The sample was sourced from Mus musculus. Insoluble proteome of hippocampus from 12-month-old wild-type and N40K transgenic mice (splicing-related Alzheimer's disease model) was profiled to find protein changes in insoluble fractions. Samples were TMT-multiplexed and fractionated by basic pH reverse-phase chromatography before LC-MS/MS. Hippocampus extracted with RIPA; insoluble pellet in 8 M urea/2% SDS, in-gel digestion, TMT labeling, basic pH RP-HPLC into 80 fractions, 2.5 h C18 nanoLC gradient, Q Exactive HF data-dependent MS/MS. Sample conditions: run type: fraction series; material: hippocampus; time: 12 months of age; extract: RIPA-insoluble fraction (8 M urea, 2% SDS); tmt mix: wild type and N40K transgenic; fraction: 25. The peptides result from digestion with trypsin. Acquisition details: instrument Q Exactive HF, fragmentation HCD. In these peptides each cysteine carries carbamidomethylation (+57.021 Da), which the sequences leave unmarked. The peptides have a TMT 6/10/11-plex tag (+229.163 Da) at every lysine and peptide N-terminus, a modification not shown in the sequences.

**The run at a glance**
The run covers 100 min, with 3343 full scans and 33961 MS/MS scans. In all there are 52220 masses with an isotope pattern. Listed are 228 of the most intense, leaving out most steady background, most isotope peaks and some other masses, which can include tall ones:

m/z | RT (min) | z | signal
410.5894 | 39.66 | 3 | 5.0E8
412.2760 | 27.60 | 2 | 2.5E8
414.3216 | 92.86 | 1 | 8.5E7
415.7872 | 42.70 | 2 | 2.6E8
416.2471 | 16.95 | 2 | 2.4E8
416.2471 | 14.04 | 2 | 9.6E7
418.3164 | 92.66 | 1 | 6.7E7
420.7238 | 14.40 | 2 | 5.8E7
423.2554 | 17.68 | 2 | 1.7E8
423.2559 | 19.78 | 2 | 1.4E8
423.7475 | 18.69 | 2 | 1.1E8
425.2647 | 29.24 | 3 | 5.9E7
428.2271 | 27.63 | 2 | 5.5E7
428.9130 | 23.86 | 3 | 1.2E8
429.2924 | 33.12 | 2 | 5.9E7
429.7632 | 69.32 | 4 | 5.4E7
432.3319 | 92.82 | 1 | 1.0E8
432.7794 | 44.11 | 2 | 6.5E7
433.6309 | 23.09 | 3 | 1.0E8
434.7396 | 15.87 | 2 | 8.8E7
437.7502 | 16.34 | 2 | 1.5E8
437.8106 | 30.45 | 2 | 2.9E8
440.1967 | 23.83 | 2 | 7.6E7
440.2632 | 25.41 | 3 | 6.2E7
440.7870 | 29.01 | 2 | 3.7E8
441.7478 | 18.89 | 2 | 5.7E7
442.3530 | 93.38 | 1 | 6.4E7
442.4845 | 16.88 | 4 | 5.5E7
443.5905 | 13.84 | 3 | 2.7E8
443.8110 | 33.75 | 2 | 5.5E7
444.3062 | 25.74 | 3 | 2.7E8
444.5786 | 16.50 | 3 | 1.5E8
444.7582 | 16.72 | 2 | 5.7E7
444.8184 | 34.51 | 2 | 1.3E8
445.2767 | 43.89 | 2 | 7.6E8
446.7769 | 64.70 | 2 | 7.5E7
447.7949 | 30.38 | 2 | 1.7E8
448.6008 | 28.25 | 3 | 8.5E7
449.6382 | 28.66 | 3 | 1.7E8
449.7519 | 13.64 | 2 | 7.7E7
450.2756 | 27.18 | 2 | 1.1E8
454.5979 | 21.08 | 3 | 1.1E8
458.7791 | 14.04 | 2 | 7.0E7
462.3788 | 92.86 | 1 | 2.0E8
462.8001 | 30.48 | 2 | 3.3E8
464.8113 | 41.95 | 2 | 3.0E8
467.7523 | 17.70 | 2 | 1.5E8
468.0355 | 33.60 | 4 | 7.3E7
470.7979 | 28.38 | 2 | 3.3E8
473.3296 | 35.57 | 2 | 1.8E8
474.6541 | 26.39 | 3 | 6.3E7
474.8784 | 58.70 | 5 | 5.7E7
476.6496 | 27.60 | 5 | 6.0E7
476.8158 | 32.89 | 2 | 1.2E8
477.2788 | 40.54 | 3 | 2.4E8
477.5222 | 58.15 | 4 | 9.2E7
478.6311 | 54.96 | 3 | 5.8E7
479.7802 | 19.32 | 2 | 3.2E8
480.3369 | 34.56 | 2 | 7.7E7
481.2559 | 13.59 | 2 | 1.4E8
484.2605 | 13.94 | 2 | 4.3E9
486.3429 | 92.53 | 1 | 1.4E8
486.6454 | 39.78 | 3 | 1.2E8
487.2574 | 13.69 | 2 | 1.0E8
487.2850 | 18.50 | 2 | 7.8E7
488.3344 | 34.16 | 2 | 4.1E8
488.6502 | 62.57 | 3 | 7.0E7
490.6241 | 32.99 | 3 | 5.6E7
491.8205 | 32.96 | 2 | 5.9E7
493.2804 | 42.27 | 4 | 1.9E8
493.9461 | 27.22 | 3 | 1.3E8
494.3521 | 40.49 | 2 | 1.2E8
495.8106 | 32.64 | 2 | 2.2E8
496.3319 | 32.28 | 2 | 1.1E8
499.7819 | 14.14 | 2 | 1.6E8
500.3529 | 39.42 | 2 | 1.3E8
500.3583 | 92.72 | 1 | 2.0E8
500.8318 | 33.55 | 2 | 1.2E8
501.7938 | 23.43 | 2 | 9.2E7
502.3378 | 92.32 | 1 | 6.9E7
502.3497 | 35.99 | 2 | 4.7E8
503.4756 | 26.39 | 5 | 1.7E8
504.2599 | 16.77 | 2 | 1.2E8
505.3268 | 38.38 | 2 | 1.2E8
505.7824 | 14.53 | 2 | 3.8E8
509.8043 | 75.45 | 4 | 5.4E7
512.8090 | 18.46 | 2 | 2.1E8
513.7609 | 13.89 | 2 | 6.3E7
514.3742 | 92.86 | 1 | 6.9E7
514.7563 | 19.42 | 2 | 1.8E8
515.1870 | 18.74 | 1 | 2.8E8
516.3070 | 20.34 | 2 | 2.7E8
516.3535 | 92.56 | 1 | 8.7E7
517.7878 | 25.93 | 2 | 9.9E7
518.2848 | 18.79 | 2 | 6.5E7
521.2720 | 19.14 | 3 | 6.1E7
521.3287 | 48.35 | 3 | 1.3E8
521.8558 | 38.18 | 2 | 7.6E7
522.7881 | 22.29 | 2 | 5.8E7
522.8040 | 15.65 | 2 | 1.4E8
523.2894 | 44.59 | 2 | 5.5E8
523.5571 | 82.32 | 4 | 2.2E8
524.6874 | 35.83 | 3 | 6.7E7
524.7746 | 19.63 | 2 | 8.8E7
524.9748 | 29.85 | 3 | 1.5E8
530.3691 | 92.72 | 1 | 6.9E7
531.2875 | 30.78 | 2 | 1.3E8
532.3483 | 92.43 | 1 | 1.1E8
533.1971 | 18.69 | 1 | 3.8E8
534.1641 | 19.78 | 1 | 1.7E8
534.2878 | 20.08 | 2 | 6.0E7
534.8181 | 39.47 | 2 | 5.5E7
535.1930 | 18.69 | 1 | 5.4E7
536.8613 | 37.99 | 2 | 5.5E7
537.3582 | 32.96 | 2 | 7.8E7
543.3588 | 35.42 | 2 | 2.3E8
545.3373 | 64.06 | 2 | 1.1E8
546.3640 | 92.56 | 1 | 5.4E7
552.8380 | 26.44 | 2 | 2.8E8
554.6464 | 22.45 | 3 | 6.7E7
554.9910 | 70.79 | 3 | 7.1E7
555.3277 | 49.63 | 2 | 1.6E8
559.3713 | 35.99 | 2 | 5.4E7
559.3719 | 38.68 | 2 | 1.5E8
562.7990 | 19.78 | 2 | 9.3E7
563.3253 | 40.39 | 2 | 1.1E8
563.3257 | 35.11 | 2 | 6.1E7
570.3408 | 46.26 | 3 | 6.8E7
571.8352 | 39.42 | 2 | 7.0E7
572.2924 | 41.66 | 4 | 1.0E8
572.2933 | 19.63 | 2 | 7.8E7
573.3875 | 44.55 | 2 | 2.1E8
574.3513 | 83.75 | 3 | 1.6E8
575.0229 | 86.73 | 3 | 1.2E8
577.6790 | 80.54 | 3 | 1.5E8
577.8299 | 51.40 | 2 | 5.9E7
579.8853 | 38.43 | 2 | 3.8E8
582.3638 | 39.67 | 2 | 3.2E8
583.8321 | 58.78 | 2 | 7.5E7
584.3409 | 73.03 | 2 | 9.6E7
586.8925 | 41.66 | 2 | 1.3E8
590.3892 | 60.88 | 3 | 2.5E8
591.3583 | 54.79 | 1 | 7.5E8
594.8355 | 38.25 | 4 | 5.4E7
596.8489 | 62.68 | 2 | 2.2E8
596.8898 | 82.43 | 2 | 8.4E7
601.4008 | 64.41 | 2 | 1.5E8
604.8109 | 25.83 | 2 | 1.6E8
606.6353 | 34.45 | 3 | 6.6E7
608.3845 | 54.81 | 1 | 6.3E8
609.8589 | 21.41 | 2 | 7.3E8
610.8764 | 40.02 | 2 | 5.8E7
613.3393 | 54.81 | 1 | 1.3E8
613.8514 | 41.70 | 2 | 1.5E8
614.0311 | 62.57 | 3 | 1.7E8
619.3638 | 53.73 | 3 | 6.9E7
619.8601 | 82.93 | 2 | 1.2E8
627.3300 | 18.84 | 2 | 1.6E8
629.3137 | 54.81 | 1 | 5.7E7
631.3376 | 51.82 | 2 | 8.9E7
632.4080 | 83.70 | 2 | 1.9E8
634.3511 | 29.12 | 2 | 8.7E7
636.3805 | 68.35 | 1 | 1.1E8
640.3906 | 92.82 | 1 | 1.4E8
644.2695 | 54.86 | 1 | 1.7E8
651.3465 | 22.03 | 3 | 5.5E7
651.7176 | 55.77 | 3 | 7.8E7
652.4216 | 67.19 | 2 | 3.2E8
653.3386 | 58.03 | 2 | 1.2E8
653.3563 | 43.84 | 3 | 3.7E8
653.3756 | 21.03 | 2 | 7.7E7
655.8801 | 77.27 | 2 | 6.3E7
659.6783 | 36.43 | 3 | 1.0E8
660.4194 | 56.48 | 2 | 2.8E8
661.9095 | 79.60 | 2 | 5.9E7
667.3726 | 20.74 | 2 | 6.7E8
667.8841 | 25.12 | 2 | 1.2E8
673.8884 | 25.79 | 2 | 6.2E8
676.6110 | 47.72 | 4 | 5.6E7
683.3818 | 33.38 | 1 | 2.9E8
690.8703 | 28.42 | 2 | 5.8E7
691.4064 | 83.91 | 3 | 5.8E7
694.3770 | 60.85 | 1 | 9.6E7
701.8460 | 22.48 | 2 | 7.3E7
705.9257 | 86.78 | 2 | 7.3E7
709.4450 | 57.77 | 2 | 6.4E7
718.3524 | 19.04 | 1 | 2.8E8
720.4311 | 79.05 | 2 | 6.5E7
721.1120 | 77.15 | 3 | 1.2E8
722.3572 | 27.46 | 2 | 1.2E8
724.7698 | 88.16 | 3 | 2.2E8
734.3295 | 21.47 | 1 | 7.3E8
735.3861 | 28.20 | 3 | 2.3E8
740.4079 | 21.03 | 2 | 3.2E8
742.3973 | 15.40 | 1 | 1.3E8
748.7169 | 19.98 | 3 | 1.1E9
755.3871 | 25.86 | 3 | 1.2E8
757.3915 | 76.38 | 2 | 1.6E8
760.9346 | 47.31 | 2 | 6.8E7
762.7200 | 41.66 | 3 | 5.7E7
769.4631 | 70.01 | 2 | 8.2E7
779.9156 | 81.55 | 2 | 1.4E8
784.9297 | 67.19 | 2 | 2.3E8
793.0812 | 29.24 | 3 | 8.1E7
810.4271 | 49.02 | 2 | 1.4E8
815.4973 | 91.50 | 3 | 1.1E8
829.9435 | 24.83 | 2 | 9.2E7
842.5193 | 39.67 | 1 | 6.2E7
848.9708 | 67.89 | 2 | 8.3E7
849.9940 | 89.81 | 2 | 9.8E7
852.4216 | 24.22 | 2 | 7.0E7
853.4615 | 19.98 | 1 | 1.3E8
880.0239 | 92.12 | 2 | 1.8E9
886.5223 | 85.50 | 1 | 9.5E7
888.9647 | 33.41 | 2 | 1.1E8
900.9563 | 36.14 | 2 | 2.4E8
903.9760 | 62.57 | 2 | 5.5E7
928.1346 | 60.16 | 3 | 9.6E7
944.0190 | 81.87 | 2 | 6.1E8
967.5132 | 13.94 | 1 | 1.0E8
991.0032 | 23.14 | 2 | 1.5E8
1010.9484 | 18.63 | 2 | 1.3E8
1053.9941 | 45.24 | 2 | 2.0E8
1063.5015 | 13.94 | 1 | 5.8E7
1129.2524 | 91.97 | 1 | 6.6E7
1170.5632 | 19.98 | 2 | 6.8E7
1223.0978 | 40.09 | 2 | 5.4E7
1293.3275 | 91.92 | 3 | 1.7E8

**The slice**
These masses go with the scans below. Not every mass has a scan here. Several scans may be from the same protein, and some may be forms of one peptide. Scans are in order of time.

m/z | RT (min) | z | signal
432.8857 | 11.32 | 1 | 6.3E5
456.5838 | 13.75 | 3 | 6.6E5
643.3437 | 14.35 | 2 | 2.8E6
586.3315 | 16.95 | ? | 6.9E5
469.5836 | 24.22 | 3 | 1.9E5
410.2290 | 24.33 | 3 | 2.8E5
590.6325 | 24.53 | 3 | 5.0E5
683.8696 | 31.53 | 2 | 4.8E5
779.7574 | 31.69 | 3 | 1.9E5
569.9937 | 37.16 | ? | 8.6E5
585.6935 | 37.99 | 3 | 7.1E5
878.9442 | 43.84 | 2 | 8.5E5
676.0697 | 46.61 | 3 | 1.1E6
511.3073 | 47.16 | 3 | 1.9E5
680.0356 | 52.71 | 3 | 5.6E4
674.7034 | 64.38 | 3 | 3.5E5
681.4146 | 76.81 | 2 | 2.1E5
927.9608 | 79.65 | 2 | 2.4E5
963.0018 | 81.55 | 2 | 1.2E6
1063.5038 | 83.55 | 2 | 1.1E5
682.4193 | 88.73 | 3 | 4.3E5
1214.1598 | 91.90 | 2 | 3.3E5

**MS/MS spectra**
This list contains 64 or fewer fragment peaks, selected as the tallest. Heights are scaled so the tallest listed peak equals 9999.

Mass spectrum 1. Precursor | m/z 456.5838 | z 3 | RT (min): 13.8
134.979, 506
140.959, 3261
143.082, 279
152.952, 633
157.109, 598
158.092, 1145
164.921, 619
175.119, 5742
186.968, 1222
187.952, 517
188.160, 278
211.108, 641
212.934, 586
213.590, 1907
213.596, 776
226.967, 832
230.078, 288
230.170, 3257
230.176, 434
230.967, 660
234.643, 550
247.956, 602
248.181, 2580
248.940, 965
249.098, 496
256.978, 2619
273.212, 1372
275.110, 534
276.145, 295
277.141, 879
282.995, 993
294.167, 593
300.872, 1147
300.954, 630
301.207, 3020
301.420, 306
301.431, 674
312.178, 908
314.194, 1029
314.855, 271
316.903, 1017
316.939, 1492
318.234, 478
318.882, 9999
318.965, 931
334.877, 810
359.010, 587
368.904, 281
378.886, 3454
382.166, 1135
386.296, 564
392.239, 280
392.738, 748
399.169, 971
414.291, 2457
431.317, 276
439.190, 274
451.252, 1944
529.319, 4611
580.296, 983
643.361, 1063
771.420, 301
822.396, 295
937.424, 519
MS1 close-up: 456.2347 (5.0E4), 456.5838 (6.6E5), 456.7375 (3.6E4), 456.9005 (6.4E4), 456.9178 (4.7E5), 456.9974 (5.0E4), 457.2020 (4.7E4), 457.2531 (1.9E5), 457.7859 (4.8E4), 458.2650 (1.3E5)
Top candidate: AIDNQEHRR, 99%
Source protein: Protein LSM14 homolog A (Lsm14a, Q8K2F8)
Annotation:
175.119 → y1
234.643 → y3 2+
301.207 → b1
414.291 → b2
529.319 → b3
643.361 → b4
771.420 → b5
157.109 → y1-H2O
158.092 → y1-NH3
314.194 → y2-NH3
451.252 → y3-NH3
580.296 → y4-NH3
822.396 → y6-NH3
937.424 → y7-NH3
273.212 → a1
386.296 → a2
230.170 → intact tag

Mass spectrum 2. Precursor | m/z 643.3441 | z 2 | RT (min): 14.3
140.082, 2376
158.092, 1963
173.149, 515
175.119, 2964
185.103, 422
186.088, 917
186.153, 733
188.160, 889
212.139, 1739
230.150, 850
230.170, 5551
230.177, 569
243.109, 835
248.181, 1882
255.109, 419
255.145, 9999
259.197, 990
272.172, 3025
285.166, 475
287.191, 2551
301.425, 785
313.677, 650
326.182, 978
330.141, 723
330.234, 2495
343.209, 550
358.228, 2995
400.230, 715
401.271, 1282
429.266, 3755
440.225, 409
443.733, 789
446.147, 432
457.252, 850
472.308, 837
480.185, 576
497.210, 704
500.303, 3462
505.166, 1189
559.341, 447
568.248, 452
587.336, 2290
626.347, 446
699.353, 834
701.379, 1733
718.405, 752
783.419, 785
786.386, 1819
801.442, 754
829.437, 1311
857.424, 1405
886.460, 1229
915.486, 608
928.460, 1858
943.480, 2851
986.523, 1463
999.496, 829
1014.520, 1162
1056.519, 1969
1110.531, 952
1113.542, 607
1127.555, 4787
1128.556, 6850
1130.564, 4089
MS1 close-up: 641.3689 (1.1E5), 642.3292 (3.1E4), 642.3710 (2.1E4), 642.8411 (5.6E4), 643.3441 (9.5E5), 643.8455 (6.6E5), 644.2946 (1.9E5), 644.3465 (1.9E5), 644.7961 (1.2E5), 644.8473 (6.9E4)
Top candidate: GAAASGGQGGAPR, 99%
Source protein: Tubby protein (Tub, P50586)
Annotation:
175.119 → y1
272.172 → y2
343.209 → y3
400.230 → y4
457.252 → y5
699.353 → y8
786.386 → y9
857.424 → y10
928.460 → y11
999.496 → y12
287.191 → b1
358.228 → b2
429.266 → b3
500.303 → b4
587.336 → b5
701.379 → b7
829.437 → b8
886.460 → b9
943.480 → b10
1014.520 → b11
158.092 → y1-NH3
255.145 → y2-NH3
326.182 → y3-NH3
440.225 → y5-NH3
626.347 → b6-H2O
259.197 → a1
330.234 → a2
401.271 → a3
472.308 → a4
559.341 → a5
801.442 → a8
915.486 → a10
986.523 → a11
186.088 → int(GQ)
243.109 → int(GGQ)
330.141 → int(SGGQ)
230.170 → intact tag

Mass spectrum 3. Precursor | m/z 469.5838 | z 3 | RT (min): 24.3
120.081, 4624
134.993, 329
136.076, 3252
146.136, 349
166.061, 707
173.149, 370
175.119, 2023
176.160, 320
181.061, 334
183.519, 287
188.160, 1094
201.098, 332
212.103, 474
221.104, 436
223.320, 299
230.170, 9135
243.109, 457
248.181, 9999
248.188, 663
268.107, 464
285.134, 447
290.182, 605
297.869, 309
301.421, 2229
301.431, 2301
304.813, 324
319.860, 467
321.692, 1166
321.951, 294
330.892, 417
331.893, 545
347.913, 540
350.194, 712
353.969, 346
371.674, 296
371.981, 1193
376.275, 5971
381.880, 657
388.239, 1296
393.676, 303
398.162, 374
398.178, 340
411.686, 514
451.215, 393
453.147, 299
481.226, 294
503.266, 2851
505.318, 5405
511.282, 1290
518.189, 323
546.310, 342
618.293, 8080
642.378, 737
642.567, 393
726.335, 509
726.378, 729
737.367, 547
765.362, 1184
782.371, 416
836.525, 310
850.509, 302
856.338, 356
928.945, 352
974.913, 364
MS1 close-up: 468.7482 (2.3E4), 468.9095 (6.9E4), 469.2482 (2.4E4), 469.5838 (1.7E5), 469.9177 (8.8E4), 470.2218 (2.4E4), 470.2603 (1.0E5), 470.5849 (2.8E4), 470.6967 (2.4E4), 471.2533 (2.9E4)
Top candidate: SADDFHEK, 99%
Source protein: Carbohydrate sulfotransferase 15 (Chst15, Q91XQ5)
Annotation:
376.275 → y1
505.318 → y2
642.378 → y3
321.692 → y3 2+
388.239 → b2
503.266 → b3
618.293 → b4
765.362 → b5
737.367 → a5
120.081 → imm. F
230.170 → intact tag

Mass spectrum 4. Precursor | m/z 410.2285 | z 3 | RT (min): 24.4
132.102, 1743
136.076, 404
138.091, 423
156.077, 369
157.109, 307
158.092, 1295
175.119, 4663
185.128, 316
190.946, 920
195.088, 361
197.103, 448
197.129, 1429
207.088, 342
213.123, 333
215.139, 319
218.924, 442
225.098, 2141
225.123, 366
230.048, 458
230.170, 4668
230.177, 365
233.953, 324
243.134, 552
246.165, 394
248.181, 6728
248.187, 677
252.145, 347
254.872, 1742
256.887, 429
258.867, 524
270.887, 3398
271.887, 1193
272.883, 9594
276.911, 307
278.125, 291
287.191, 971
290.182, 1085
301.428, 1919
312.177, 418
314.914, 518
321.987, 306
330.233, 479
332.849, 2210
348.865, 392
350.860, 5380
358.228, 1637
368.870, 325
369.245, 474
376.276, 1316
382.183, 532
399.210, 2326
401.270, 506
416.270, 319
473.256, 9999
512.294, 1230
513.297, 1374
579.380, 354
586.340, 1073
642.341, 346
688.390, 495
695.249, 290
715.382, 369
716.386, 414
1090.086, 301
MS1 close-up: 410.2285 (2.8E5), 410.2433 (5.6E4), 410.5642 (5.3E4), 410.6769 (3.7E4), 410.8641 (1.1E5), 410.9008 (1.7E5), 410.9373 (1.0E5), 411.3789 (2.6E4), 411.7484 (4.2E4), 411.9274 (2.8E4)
Top candidate: GADIEISHR picked at isotope +2, 99%
Source protein: Hemicentin-1 (Hmcn1, D3YXG0)
Annotation:
175.119 → y1
312.177 → y2
399.210 → y3
512.294 → y4
252.145 → y6 3+
287.191 → b1
358.228 → b2
473.256 → b3
586.340 → b4
715.382 → b5
157.109 → y1-H2O
158.092 → y1-NH3
382.183 → y3-NH3
330.233 → a2
230.170 → intact tag
513.297 → y4 M+1
716.386 → b5 M+1

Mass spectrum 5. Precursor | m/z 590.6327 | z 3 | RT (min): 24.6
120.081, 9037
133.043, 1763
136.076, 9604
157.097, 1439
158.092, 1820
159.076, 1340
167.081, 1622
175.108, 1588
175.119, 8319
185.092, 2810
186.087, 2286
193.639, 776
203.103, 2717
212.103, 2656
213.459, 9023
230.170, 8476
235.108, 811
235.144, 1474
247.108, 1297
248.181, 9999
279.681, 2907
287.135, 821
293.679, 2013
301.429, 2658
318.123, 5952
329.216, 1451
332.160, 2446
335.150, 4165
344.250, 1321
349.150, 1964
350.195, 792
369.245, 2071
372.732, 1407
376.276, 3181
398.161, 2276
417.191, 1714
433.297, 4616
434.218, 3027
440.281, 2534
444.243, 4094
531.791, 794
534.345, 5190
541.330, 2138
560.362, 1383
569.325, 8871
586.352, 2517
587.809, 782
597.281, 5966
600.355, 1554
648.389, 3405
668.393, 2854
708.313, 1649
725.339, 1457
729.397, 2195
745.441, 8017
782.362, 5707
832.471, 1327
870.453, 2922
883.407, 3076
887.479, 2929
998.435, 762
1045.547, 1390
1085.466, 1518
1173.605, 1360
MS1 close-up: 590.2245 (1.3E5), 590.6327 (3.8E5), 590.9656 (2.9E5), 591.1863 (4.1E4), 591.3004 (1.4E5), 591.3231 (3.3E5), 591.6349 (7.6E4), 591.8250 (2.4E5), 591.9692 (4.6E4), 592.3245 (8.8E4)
Top candidate: RAEVSDTGQYVCR, 99%
Source protein: Hemicentin-1 (Hmcn1, D3YXG0)
Annotation:
175.119 → y1
335.150 → y2
434.218 → y3
597.281 → y4
725.339 → y5
782.362 → y6
883.407 → y7
998.435 → y8
1085.466 → y9
193.639 → b1 2+
586.352 → b3
293.679 → b3 2+
887.479 → b6
444.243 → b6 2+
1045.547 → b8
1173.605 → b9
158.092 → y1-NH3
318.123 → y2-NH3
417.191 → y3-NH3
708.313 → y5-NH3
440.281 → b2-NH3
569.325 → b3-NH3
668.393 → b4-NH3
870.453 → b6-NH3
159.076 → int(TG)
186.087 → int(GQ)
287.135 → int(TGQ)
349.150 → int(GQY)
133.043 → imm. C(cam)
136.076 → imm. Y
230.170 → intact tag

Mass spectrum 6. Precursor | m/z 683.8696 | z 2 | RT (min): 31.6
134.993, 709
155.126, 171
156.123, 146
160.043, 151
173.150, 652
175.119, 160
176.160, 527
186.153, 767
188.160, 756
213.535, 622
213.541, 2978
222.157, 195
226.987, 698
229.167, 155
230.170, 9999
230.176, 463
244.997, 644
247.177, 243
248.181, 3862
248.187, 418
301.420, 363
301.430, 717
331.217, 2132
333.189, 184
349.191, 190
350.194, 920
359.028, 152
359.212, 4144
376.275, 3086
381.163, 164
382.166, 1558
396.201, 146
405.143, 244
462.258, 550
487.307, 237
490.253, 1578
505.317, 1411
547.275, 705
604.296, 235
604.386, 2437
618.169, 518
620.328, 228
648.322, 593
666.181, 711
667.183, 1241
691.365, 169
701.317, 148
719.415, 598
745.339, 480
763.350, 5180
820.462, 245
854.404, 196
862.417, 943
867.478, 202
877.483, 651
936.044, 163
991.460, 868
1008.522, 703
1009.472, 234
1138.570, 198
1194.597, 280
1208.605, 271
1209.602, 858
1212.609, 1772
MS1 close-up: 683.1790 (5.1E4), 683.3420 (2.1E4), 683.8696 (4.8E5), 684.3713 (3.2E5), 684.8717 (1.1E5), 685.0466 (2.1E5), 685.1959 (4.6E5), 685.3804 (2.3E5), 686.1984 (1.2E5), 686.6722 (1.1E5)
Top candidate: EMGTDVEK, 99%
Source protein: A-kinase anchor protein 12 (Akap12, Q9WTQ5)
Annotation:
376.275 → y1
505.317 → y2
604.386 → y3
719.415 → y4
820.462 → y5
877.483 → y6
1008.522 → y7
359.212 → b1
490.253 → b2
547.275 → b3
648.322 → b4
763.350 → b5
862.417 → b6
991.460 → b7
487.307 → y2-H2O
745.339 → b5-H2O
331.217 → a1
462.258 → a2
620.328 → a4
405.143 → int(MGTD)
230.170 → intact tag

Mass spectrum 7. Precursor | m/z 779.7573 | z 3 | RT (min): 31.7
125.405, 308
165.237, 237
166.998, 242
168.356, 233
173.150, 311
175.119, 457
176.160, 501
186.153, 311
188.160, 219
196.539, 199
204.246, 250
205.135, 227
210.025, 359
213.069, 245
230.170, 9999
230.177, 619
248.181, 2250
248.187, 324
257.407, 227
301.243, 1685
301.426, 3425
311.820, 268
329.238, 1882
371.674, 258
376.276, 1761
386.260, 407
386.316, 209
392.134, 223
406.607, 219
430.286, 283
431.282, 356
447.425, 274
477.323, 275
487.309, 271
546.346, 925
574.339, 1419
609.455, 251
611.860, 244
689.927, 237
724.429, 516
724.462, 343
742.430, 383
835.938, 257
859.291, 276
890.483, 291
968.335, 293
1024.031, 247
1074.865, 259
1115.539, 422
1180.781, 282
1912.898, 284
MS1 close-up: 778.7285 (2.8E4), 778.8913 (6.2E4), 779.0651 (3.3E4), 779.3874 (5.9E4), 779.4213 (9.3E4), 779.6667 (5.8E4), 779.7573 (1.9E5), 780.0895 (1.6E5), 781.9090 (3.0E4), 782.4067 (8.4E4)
Top candidate: VTGSPAEEDEEETKK picked at isotope +1, 98%
Source protein: Coilin (Coil, Q5SU73)
Annotation:
376.276 → y1
329.238 → b1
430.286 → b2
487.309 → b3
574.339 → b4
742.430 → b6
1115.539 → b9
301.243 → a1
546.346 → a4
230.170 → intact tag

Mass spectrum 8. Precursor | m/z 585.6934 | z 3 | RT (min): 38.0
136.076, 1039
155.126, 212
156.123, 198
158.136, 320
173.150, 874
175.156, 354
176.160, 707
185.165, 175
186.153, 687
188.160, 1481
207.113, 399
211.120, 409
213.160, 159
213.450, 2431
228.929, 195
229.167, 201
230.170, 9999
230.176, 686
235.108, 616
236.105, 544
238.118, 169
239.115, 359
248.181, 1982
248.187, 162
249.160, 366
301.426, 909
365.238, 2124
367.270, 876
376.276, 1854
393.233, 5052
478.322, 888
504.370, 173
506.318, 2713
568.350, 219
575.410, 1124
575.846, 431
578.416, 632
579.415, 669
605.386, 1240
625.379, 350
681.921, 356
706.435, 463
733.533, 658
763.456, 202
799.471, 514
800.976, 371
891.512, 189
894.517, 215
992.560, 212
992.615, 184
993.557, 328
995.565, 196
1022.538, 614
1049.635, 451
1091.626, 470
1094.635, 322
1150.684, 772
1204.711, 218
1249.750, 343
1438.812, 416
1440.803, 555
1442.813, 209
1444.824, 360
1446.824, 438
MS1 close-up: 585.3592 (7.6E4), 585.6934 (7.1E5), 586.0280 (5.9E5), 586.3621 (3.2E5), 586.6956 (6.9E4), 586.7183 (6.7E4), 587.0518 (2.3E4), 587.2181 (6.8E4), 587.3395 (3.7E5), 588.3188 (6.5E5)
Top candidate: YIVTGSGDKK, 99%
Source protein: Transducin-like enhancer protein 1 (Tle1, Q62440) (or a close relative)
Annotation:
376.276 → y1
733.533 → y2
367.270 → y2 2+
992.615 → y5
1049.635 → y6
1150.684 → y7
575.846 → y7 2+
1249.750 → y8
625.379 → y8 2+
681.921 → y9 2+
393.233 → b1
506.318 → b2
605.386 → b3
706.435 → b4
763.456 → b5
1022.538 → b8
365.238 → a1
478.322 → a2
136.076 → imm. Y
230.170 → intact tag

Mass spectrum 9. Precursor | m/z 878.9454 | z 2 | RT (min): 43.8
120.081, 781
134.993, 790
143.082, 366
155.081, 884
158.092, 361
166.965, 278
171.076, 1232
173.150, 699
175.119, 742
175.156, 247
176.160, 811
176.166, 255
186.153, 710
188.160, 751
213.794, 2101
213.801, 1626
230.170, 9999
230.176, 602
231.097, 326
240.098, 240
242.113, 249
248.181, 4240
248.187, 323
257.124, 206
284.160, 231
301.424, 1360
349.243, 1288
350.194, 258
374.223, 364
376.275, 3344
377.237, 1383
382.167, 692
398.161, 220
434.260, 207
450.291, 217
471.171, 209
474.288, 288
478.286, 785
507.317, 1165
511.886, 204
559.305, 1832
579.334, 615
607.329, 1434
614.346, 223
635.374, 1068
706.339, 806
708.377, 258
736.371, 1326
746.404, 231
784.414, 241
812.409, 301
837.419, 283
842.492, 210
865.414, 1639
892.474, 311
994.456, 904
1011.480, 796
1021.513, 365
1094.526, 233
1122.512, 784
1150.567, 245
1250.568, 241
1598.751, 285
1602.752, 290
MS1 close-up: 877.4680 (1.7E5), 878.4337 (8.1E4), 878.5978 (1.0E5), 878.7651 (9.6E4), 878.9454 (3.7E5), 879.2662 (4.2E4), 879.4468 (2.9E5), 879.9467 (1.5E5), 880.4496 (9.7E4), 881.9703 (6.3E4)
Top candidate: FTEEEEQQMK, 99%
Source protein: Proline dehydrogenase 1, mitochondrial (Prodh, Q9WU79)
Annotation:
376.275 → y1
507.317 → y2
635.374 → y3
892.474 → y5
1021.513 → y6
1150.567 → y7
377.237 → b1
478.286 → b2
607.329 → b3
736.371 → b4
865.414 → b5
994.456 → b6
1122.512 → b7
1250.568 → b8
746.404 → y4-NH3
349.243 → a1
450.291 → a2
579.334 → a3
708.377 → a4
837.419 → a5
1094.526 → a7
120.081 → imm. F
230.170 → intact tag

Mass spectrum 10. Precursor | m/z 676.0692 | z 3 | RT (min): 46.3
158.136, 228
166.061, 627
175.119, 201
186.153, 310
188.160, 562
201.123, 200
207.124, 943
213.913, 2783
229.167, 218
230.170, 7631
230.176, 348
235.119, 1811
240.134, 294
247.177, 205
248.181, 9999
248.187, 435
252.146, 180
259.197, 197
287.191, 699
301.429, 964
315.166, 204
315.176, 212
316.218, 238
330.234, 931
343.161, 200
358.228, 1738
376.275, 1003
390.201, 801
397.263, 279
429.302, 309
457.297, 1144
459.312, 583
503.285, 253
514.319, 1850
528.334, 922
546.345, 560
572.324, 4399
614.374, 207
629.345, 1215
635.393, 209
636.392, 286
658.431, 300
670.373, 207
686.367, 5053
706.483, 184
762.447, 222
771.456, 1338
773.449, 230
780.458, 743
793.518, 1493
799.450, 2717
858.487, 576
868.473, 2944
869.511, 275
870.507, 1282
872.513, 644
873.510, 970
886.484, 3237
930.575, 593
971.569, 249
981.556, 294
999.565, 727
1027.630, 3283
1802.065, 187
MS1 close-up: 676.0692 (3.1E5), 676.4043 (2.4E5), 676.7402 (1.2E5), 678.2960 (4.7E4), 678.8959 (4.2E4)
Top candidate: none found

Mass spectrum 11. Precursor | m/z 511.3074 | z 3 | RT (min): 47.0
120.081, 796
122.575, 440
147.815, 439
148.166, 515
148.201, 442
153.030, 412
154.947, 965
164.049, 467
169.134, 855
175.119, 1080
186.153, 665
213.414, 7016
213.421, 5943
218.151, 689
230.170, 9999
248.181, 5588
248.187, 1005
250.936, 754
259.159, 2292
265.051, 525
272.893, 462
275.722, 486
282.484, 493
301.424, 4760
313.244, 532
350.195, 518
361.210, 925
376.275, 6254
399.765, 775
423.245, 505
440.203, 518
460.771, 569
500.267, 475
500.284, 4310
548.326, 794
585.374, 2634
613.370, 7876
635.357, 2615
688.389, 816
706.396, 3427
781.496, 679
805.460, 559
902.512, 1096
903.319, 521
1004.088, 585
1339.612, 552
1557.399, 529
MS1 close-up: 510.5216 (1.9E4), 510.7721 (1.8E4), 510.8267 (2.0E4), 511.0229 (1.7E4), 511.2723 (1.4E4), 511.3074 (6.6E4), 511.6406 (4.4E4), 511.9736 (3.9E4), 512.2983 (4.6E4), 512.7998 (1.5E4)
Top candidate: MRLPVASGDK, 99%
Source protein: Cyclin-T1 (Ccnt1, Q9QWV9)
Annotation:
376.275 → y1
548.326 → y3
635.357 → y4
706.396 → y5
805.460 → y6
902.512 → y7
361.210 → b1
259.159 → b2 2+
688.389 → y5-H2O
500.284 → b2-NH3
613.370 → b3-NH3
230.170 → intact tag

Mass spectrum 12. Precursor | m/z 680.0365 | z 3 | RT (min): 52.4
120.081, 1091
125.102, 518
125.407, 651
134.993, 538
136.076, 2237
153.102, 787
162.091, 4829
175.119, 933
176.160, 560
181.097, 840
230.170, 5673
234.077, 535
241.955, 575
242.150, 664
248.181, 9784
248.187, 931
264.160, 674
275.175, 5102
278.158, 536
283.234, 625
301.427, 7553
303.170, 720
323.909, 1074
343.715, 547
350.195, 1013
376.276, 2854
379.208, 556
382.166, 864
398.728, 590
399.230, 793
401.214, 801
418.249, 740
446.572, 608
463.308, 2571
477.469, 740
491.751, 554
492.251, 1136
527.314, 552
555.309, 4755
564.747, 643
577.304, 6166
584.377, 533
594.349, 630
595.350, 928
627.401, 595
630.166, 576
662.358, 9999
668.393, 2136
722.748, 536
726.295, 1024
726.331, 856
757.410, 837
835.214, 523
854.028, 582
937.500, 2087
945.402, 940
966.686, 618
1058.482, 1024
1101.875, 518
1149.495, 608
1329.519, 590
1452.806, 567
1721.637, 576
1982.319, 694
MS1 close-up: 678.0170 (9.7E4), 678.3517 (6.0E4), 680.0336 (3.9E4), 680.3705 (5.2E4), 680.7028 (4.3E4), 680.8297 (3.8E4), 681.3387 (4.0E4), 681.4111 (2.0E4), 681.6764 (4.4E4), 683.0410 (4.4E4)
Top candidate: TSHLQLQPM[Oxidation]YMSK, 99%
Source protein: Sodium/potassium-transporting ATPase subunit beta-1-interacting protein 2 (Nkain2, Q4PNJ2)
Annotation:
376.276 → y1
463.308 → y2
594.349 → y3
757.410 → y4
379.208 → y4 2+
418.249 → b2
555.309 → b3
278.158 → b3 2+
668.393 → b4
398.728 → b5 2+
937.500 → y6-CH4SO
492.251 → y6-H2O 2+
527.314 → a3
136.076 → imm. Y
230.170 → intact tag

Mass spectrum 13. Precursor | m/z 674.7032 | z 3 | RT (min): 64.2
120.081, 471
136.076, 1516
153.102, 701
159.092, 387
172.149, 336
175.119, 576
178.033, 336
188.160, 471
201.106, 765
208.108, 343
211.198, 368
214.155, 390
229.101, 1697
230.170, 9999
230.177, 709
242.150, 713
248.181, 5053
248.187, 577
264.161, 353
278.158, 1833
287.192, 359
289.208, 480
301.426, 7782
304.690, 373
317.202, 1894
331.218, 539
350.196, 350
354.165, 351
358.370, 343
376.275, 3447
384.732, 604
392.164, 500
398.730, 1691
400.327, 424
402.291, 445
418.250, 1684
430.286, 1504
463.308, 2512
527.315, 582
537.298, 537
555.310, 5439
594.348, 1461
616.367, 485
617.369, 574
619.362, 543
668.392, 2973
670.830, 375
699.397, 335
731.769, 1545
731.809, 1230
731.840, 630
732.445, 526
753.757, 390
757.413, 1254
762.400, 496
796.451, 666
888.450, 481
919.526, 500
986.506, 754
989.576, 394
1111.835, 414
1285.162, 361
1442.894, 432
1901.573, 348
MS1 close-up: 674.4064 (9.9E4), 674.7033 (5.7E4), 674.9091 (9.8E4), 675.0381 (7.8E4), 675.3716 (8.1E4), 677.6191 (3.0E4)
Against scan 12, the neutral mass is about 16.00 Da lighter. Recurring here: that scan's b3, b3 2+, b4, b5 2+, y1, y2, y3 and y4.
Top candidate: TSHLQLQPMYMSK, 99%
Source protein: Sodium/potassium-transporting ATPase subunit beta-1-interacting protein 2 (Nkain2, Q4PNJ2)
Annotation:
376.275 → y1
463.308 → y2
594.348 → y3
757.413 → y4
888.450 → y5
331.218 → b1
418.250 → b2
555.310 → b3
278.158 → b3 2+
668.392 → b4
796.451 → b5
398.730 → b5 2+
537.298 → b3-H2O
527.315 → a3
392.164 → int(PMY)
136.076 → imm. Y
230.170 → intact tag

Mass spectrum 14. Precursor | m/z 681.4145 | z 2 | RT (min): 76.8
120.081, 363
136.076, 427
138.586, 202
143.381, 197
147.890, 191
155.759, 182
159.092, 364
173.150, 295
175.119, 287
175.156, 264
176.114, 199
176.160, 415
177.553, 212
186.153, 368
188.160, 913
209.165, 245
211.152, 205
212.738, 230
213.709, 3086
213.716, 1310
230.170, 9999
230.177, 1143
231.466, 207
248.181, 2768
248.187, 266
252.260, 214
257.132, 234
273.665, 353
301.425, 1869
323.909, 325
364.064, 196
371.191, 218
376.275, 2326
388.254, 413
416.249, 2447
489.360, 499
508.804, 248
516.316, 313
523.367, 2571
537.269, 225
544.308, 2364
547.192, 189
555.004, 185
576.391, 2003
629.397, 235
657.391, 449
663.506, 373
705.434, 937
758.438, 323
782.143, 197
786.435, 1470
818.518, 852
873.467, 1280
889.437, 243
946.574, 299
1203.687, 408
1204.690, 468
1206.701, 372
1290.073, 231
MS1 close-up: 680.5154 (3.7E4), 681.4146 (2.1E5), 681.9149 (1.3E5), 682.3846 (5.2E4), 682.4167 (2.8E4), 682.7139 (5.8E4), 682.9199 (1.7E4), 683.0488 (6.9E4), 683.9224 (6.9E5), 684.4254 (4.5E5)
Top candidate: WQLESLK, 99%
Source protein: Tumor necrosis factor alpha-induced protein 3 (Tnfaip3, Q60769)
Annotation:
376.275 → y1
489.360 → y2
576.391 → y3
705.434 → y4
818.518 → y5
946.574 → y6
416.249 → b1
544.308 → b2
657.391 → b3
786.435 → b4
873.467 → b5
388.254 → a1
516.316 → a2
629.397 → a3
758.438 → a4
371.191 → int(QLE)
159.092 → imm. W
230.170 → intact tag

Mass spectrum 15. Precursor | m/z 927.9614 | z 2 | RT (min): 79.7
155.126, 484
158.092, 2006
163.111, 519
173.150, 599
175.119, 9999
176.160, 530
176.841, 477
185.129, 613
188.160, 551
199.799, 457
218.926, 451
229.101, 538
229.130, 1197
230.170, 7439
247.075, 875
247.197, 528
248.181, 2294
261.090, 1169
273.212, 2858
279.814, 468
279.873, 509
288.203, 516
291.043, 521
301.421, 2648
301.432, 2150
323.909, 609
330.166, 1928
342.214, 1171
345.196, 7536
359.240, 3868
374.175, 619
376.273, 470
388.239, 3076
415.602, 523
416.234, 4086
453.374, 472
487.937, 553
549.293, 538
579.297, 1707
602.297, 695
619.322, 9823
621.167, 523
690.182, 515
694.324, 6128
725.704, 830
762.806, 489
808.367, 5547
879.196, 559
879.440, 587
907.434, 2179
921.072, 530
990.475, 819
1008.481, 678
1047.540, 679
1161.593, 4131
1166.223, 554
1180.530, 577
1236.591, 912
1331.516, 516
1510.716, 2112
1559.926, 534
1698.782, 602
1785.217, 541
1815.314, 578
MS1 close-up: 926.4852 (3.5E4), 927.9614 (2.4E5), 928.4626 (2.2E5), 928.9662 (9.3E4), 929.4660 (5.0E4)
Top candidate: DAYDNVTLDMELAR, 99%
Source protein: Proline dehydrogenase 1, mitochondrial (Prodh, Q9WU79)
Annotation:
175.119 → y1
359.240 → y3
619.322 → y5
1047.540 → y9
1161.593 → y10
1510.716 → y13
345.196 → b1
416.234 → b2
579.297 → b3
694.324 → b4
808.367 → b5
907.434 → b6
1008.481 → b7
1236.591 → b9
158.092 → y1-NH3
229.130 → y2-NH3
342.214 → y3-NH3
602.297 → y5-NH3
990.475 → b7-H2O
388.239 → a2
879.440 → a6
185.129 → int(LA)
247.075 → int(DM)
261.090 → int(ME)
330.166 → int(TLD)
374.175 → int(MEL)
230.170 → intact tag

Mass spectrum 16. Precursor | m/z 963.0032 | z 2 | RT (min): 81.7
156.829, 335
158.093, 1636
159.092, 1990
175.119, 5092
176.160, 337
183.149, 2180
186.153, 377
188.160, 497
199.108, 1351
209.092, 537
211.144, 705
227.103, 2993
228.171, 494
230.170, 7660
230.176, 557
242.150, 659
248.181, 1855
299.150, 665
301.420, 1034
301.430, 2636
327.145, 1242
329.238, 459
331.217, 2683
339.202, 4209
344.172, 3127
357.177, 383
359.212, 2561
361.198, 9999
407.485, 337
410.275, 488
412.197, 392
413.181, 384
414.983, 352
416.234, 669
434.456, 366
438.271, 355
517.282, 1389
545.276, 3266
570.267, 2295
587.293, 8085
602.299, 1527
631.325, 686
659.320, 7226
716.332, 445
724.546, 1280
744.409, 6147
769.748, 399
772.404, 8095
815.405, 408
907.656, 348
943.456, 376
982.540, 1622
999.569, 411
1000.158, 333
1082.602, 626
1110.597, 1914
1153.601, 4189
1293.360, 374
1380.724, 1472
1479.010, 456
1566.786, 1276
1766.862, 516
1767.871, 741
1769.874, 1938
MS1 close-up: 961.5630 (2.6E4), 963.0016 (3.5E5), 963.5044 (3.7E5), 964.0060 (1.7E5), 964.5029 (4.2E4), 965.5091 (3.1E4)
Top candidate: EGEGGLPLQVEPEWR, 99%
Source protein: Putative helicase MOV-10 (Mov10, P23249)
Annotation:
175.119 → y1
361.198 → y2
587.293 → y4
716.332 → y5
815.405 → y6
943.456 → y7
1153.601 → y9
1380.724 → y12
1566.786 → y14
359.212 → b1
416.234 → b2
545.276 → b3
602.299 → b4
659.320 → b5
772.404 → b6
982.540 → b8
1110.597 → b9
158.093 → y1-NH3
344.172 → y2-NH3
570.267 → y4-NH3
331.217 → a1
517.282 → a3
631.325 → a5
744.409 → a6
1082.602 → a9
183.149 → int(LP-CO)
199.108 → int(EP-CO)
209.092 → int(EP-H2O)
211.144 → int(LP)
227.103 → int(EP)
242.150 → int(LQ)
339.202 → int(PLQ)
357.177 → int(QVE)
413.181 → int(PEW)
438.271 → int(PLQV)
159.092 → imm. W
230.170 → intact tag

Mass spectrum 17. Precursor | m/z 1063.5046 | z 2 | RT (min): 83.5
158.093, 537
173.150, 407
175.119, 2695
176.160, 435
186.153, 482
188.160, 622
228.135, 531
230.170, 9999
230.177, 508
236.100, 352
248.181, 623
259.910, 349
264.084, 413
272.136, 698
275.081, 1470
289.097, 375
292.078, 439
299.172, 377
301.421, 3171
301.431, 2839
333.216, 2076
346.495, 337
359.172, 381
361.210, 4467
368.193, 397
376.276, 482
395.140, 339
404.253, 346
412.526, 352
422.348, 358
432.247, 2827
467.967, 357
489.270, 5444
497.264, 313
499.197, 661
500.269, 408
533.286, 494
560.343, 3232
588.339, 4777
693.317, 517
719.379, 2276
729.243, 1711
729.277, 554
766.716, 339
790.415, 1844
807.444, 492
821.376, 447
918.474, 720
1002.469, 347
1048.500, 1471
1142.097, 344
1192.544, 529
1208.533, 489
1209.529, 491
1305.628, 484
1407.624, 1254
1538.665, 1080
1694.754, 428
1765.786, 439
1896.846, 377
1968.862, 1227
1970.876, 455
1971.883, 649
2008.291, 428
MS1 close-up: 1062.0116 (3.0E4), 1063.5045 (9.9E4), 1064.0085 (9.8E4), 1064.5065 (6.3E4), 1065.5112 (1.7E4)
Top candidate: MAGVMAQCGGLQCMLNR, 99%
Source protein: E3 ubiquitin-protein ligase UBR4 (Ubr4, A2AN08)
Annotation:
175.119 → y1
533.286 → y4
693.317 → y5
821.376 → y6
1048.500 → y9
1208.533 → y10
1407.624 → y12
1538.665 → y13
1694.754 → y15
1765.786 → y16
361.210 → b1
432.247 → b2
489.270 → b3
588.339 → b4
719.379 → b5
790.415 → b6
918.474 → b7
1192.544 → b10
1305.628 → b11
158.093 → y1-NH3
272.136 → y2-NH3
333.216 → a1
404.253 → a2
560.343 → a4
228.135 → int(LN)
264.084 → int(CM-CO)
275.081 → int(CGG)
289.097 → int(QC)
292.078 → int(CM)
299.172 → int(GLQ)
359.172 → int(MLN)
230.170 → intact tag
1209.529 → y10 M+1

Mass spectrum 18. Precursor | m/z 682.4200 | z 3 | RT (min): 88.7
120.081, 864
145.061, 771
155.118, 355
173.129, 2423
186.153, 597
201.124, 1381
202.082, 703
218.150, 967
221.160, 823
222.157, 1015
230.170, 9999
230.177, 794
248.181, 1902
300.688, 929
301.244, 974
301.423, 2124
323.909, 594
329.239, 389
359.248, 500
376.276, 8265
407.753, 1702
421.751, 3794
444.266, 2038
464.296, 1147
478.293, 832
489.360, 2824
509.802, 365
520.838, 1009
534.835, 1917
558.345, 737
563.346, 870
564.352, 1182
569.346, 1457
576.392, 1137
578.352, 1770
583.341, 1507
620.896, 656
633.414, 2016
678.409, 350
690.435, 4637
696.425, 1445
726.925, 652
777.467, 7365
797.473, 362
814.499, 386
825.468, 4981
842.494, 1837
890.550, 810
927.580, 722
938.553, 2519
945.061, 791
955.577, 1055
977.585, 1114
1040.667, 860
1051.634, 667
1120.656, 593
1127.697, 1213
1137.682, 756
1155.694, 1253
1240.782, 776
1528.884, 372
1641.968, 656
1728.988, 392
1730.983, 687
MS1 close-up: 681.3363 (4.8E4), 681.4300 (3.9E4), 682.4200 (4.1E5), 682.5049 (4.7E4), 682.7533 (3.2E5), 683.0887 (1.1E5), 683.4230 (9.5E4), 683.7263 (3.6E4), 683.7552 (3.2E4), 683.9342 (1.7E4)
Top candidate: VDRLELLSISGGSLK, 99%
Source protein: Hemicentin-1 (Hmcn1, D3YXG0)
Annotation:
376.276 → y1
489.360 → y2
576.392 → y3
633.414 → y4
690.435 → y5
777.467 → y6
890.550 → y7
977.585 → y8
329.239 → b1
444.266 → b2
300.688 → b3 2+
842.494 → b5
421.751 → b5 2+
955.577 → b6
478.293 → b6 2+
534.835 → b7 2+
1155.694 → b8
578.352 → b8 2+
678.409 → b10 2+
359.248 → y1-NH3
583.341 → b3-NH3
696.425 → b4-NH3
825.468 → b5-NH3
938.553 → b6-NH3
1051.634 → b7-NH3
1137.682 → b8-H2O
569.346 → b8-H2O 2+
301.244 → a1
814.499 → a5
927.580 → a6
1127.697 → a8
145.061 → int(SG)
173.129 → int(LS-CO)
201.124 → int(LS)
202.082 → int(SGG)
230.170 → intact tag

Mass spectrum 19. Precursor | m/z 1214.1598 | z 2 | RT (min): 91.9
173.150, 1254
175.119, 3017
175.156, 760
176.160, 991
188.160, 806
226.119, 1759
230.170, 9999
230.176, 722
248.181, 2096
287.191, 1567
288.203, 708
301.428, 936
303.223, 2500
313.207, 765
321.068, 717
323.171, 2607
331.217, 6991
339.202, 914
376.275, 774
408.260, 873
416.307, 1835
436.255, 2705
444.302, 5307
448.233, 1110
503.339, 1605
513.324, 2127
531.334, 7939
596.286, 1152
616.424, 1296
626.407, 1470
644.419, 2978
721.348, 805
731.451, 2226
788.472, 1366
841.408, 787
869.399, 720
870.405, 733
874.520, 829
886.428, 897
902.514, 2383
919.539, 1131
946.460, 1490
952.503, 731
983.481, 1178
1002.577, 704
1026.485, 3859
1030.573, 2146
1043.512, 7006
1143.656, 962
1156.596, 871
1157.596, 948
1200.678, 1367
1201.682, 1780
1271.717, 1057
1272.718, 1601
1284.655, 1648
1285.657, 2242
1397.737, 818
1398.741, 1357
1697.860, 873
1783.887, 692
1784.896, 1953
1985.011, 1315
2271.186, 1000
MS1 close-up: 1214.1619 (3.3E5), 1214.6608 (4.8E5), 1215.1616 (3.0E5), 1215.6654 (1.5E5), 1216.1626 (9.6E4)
Top candidate: TLSLSGNQLGALPPQLCCLR, 99%
Source protein: Leucine-rich repeat-containing protein 57 (Lrrc57, Q9D1G5)
Annotation:
175.119 → y1
288.203 → y2
448.233 → y3
721.348 → y5
946.460 → y7
1043.512 → y8
1156.596 → y9
1284.655 → y11
1397.737 → y12
1783.887 → y16
331.217 → b1
444.302 → b2
531.334 → b3
644.419 → b4
731.451 → b5
788.472 → b6
902.514 → b7
1030.573 → b8
1143.656 → b9
1200.678 → b10
1271.717 → b11
1026.485 → y8-NH3
513.324 → b3-H2O
626.407 → b4-H2O
303.223 → a1
416.307 → a2
503.339 → a3
616.424 → a4
874.520 → a7
1002.577 → a8
226.119 → int(PQ)
321.068 → int(CC)
323.171 → int(PPQ)
339.202 → int(PQL)
436.255 → int(LPPQ)
596.286 → int(PPQLC)
230.170 → intact tag
1157.596 → y9 M+1
1201.682 → b10 M+1
1272.718 → b11 M+1
1285.657 → y11 M+1
1398.741 → y12 M+1

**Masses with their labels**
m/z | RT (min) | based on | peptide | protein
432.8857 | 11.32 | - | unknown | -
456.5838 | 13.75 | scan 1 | AIDNQEHRR | Lsm14a
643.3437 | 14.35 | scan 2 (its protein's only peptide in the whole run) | GAAASGGQGGAPR | Tub (rests on one peptide)
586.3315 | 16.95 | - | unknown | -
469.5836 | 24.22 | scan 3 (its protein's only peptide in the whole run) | SADDFHEK | Chst15 (rests on one peptide)
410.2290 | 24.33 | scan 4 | GADIEISHR picked at isotope +2 | Hmcn1
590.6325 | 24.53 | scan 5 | RAEVSDTGQYVCR | Hmcn1
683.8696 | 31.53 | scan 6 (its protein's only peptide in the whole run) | EMGTDVEK | Akap12 (rests on one peptide)
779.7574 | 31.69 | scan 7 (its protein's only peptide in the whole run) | VTGSPAEEDEEETKK picked at isotope +1 | Coil (rests on one peptide)
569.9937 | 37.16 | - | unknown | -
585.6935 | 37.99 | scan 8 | YIVTGSGDKK | Tle1 (or a close relative)
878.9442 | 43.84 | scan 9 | FTEEEEQQMK | Prodh
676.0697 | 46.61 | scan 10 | unknown | -
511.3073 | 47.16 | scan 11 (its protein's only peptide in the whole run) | MRLPVASGDK | Ccnt1 (rests on one peptide)
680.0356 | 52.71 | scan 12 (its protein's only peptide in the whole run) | TSHLQLQPM[Oxidation]YMSK | Nkain2 (rests on one peptide)
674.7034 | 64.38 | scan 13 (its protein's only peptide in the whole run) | TSHLQLQPMYMSK | Nkain2 (rests on one peptide)
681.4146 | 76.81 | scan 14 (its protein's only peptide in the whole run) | WQLESLK | Tnfaip3 (rests on one peptide)
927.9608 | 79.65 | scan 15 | DAYDNVTLDMELAR | Prodh
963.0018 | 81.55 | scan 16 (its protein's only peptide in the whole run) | EGEGGLPLQVEPEWR | Mov10 (rests on one peptide)
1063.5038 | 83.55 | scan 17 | MAGVMAQCGGLQCMLNR | Ubr4
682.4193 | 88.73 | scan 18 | VDRLELLSISGGSLK | Hmcn1
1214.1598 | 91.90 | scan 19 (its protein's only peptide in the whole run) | TLSLSGNQLGALPPQLCCLR | Lrrc57 (rests on one peptide)

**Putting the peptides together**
- Scans 4, 5 and 18: 3 peptides of Hemicentin-1 (Hmcn1, D3YXG0). These scans cover residues 359-373, 3118-3130 and 4386-4394 of its 5634 residues.
- Scans 9 and 15: 2 peptides of Proline dehydrogenase 1, mitochondrial (Prodh, Q9WU79). These scans cover residues 347-356 and 417-430 of its 599 residues.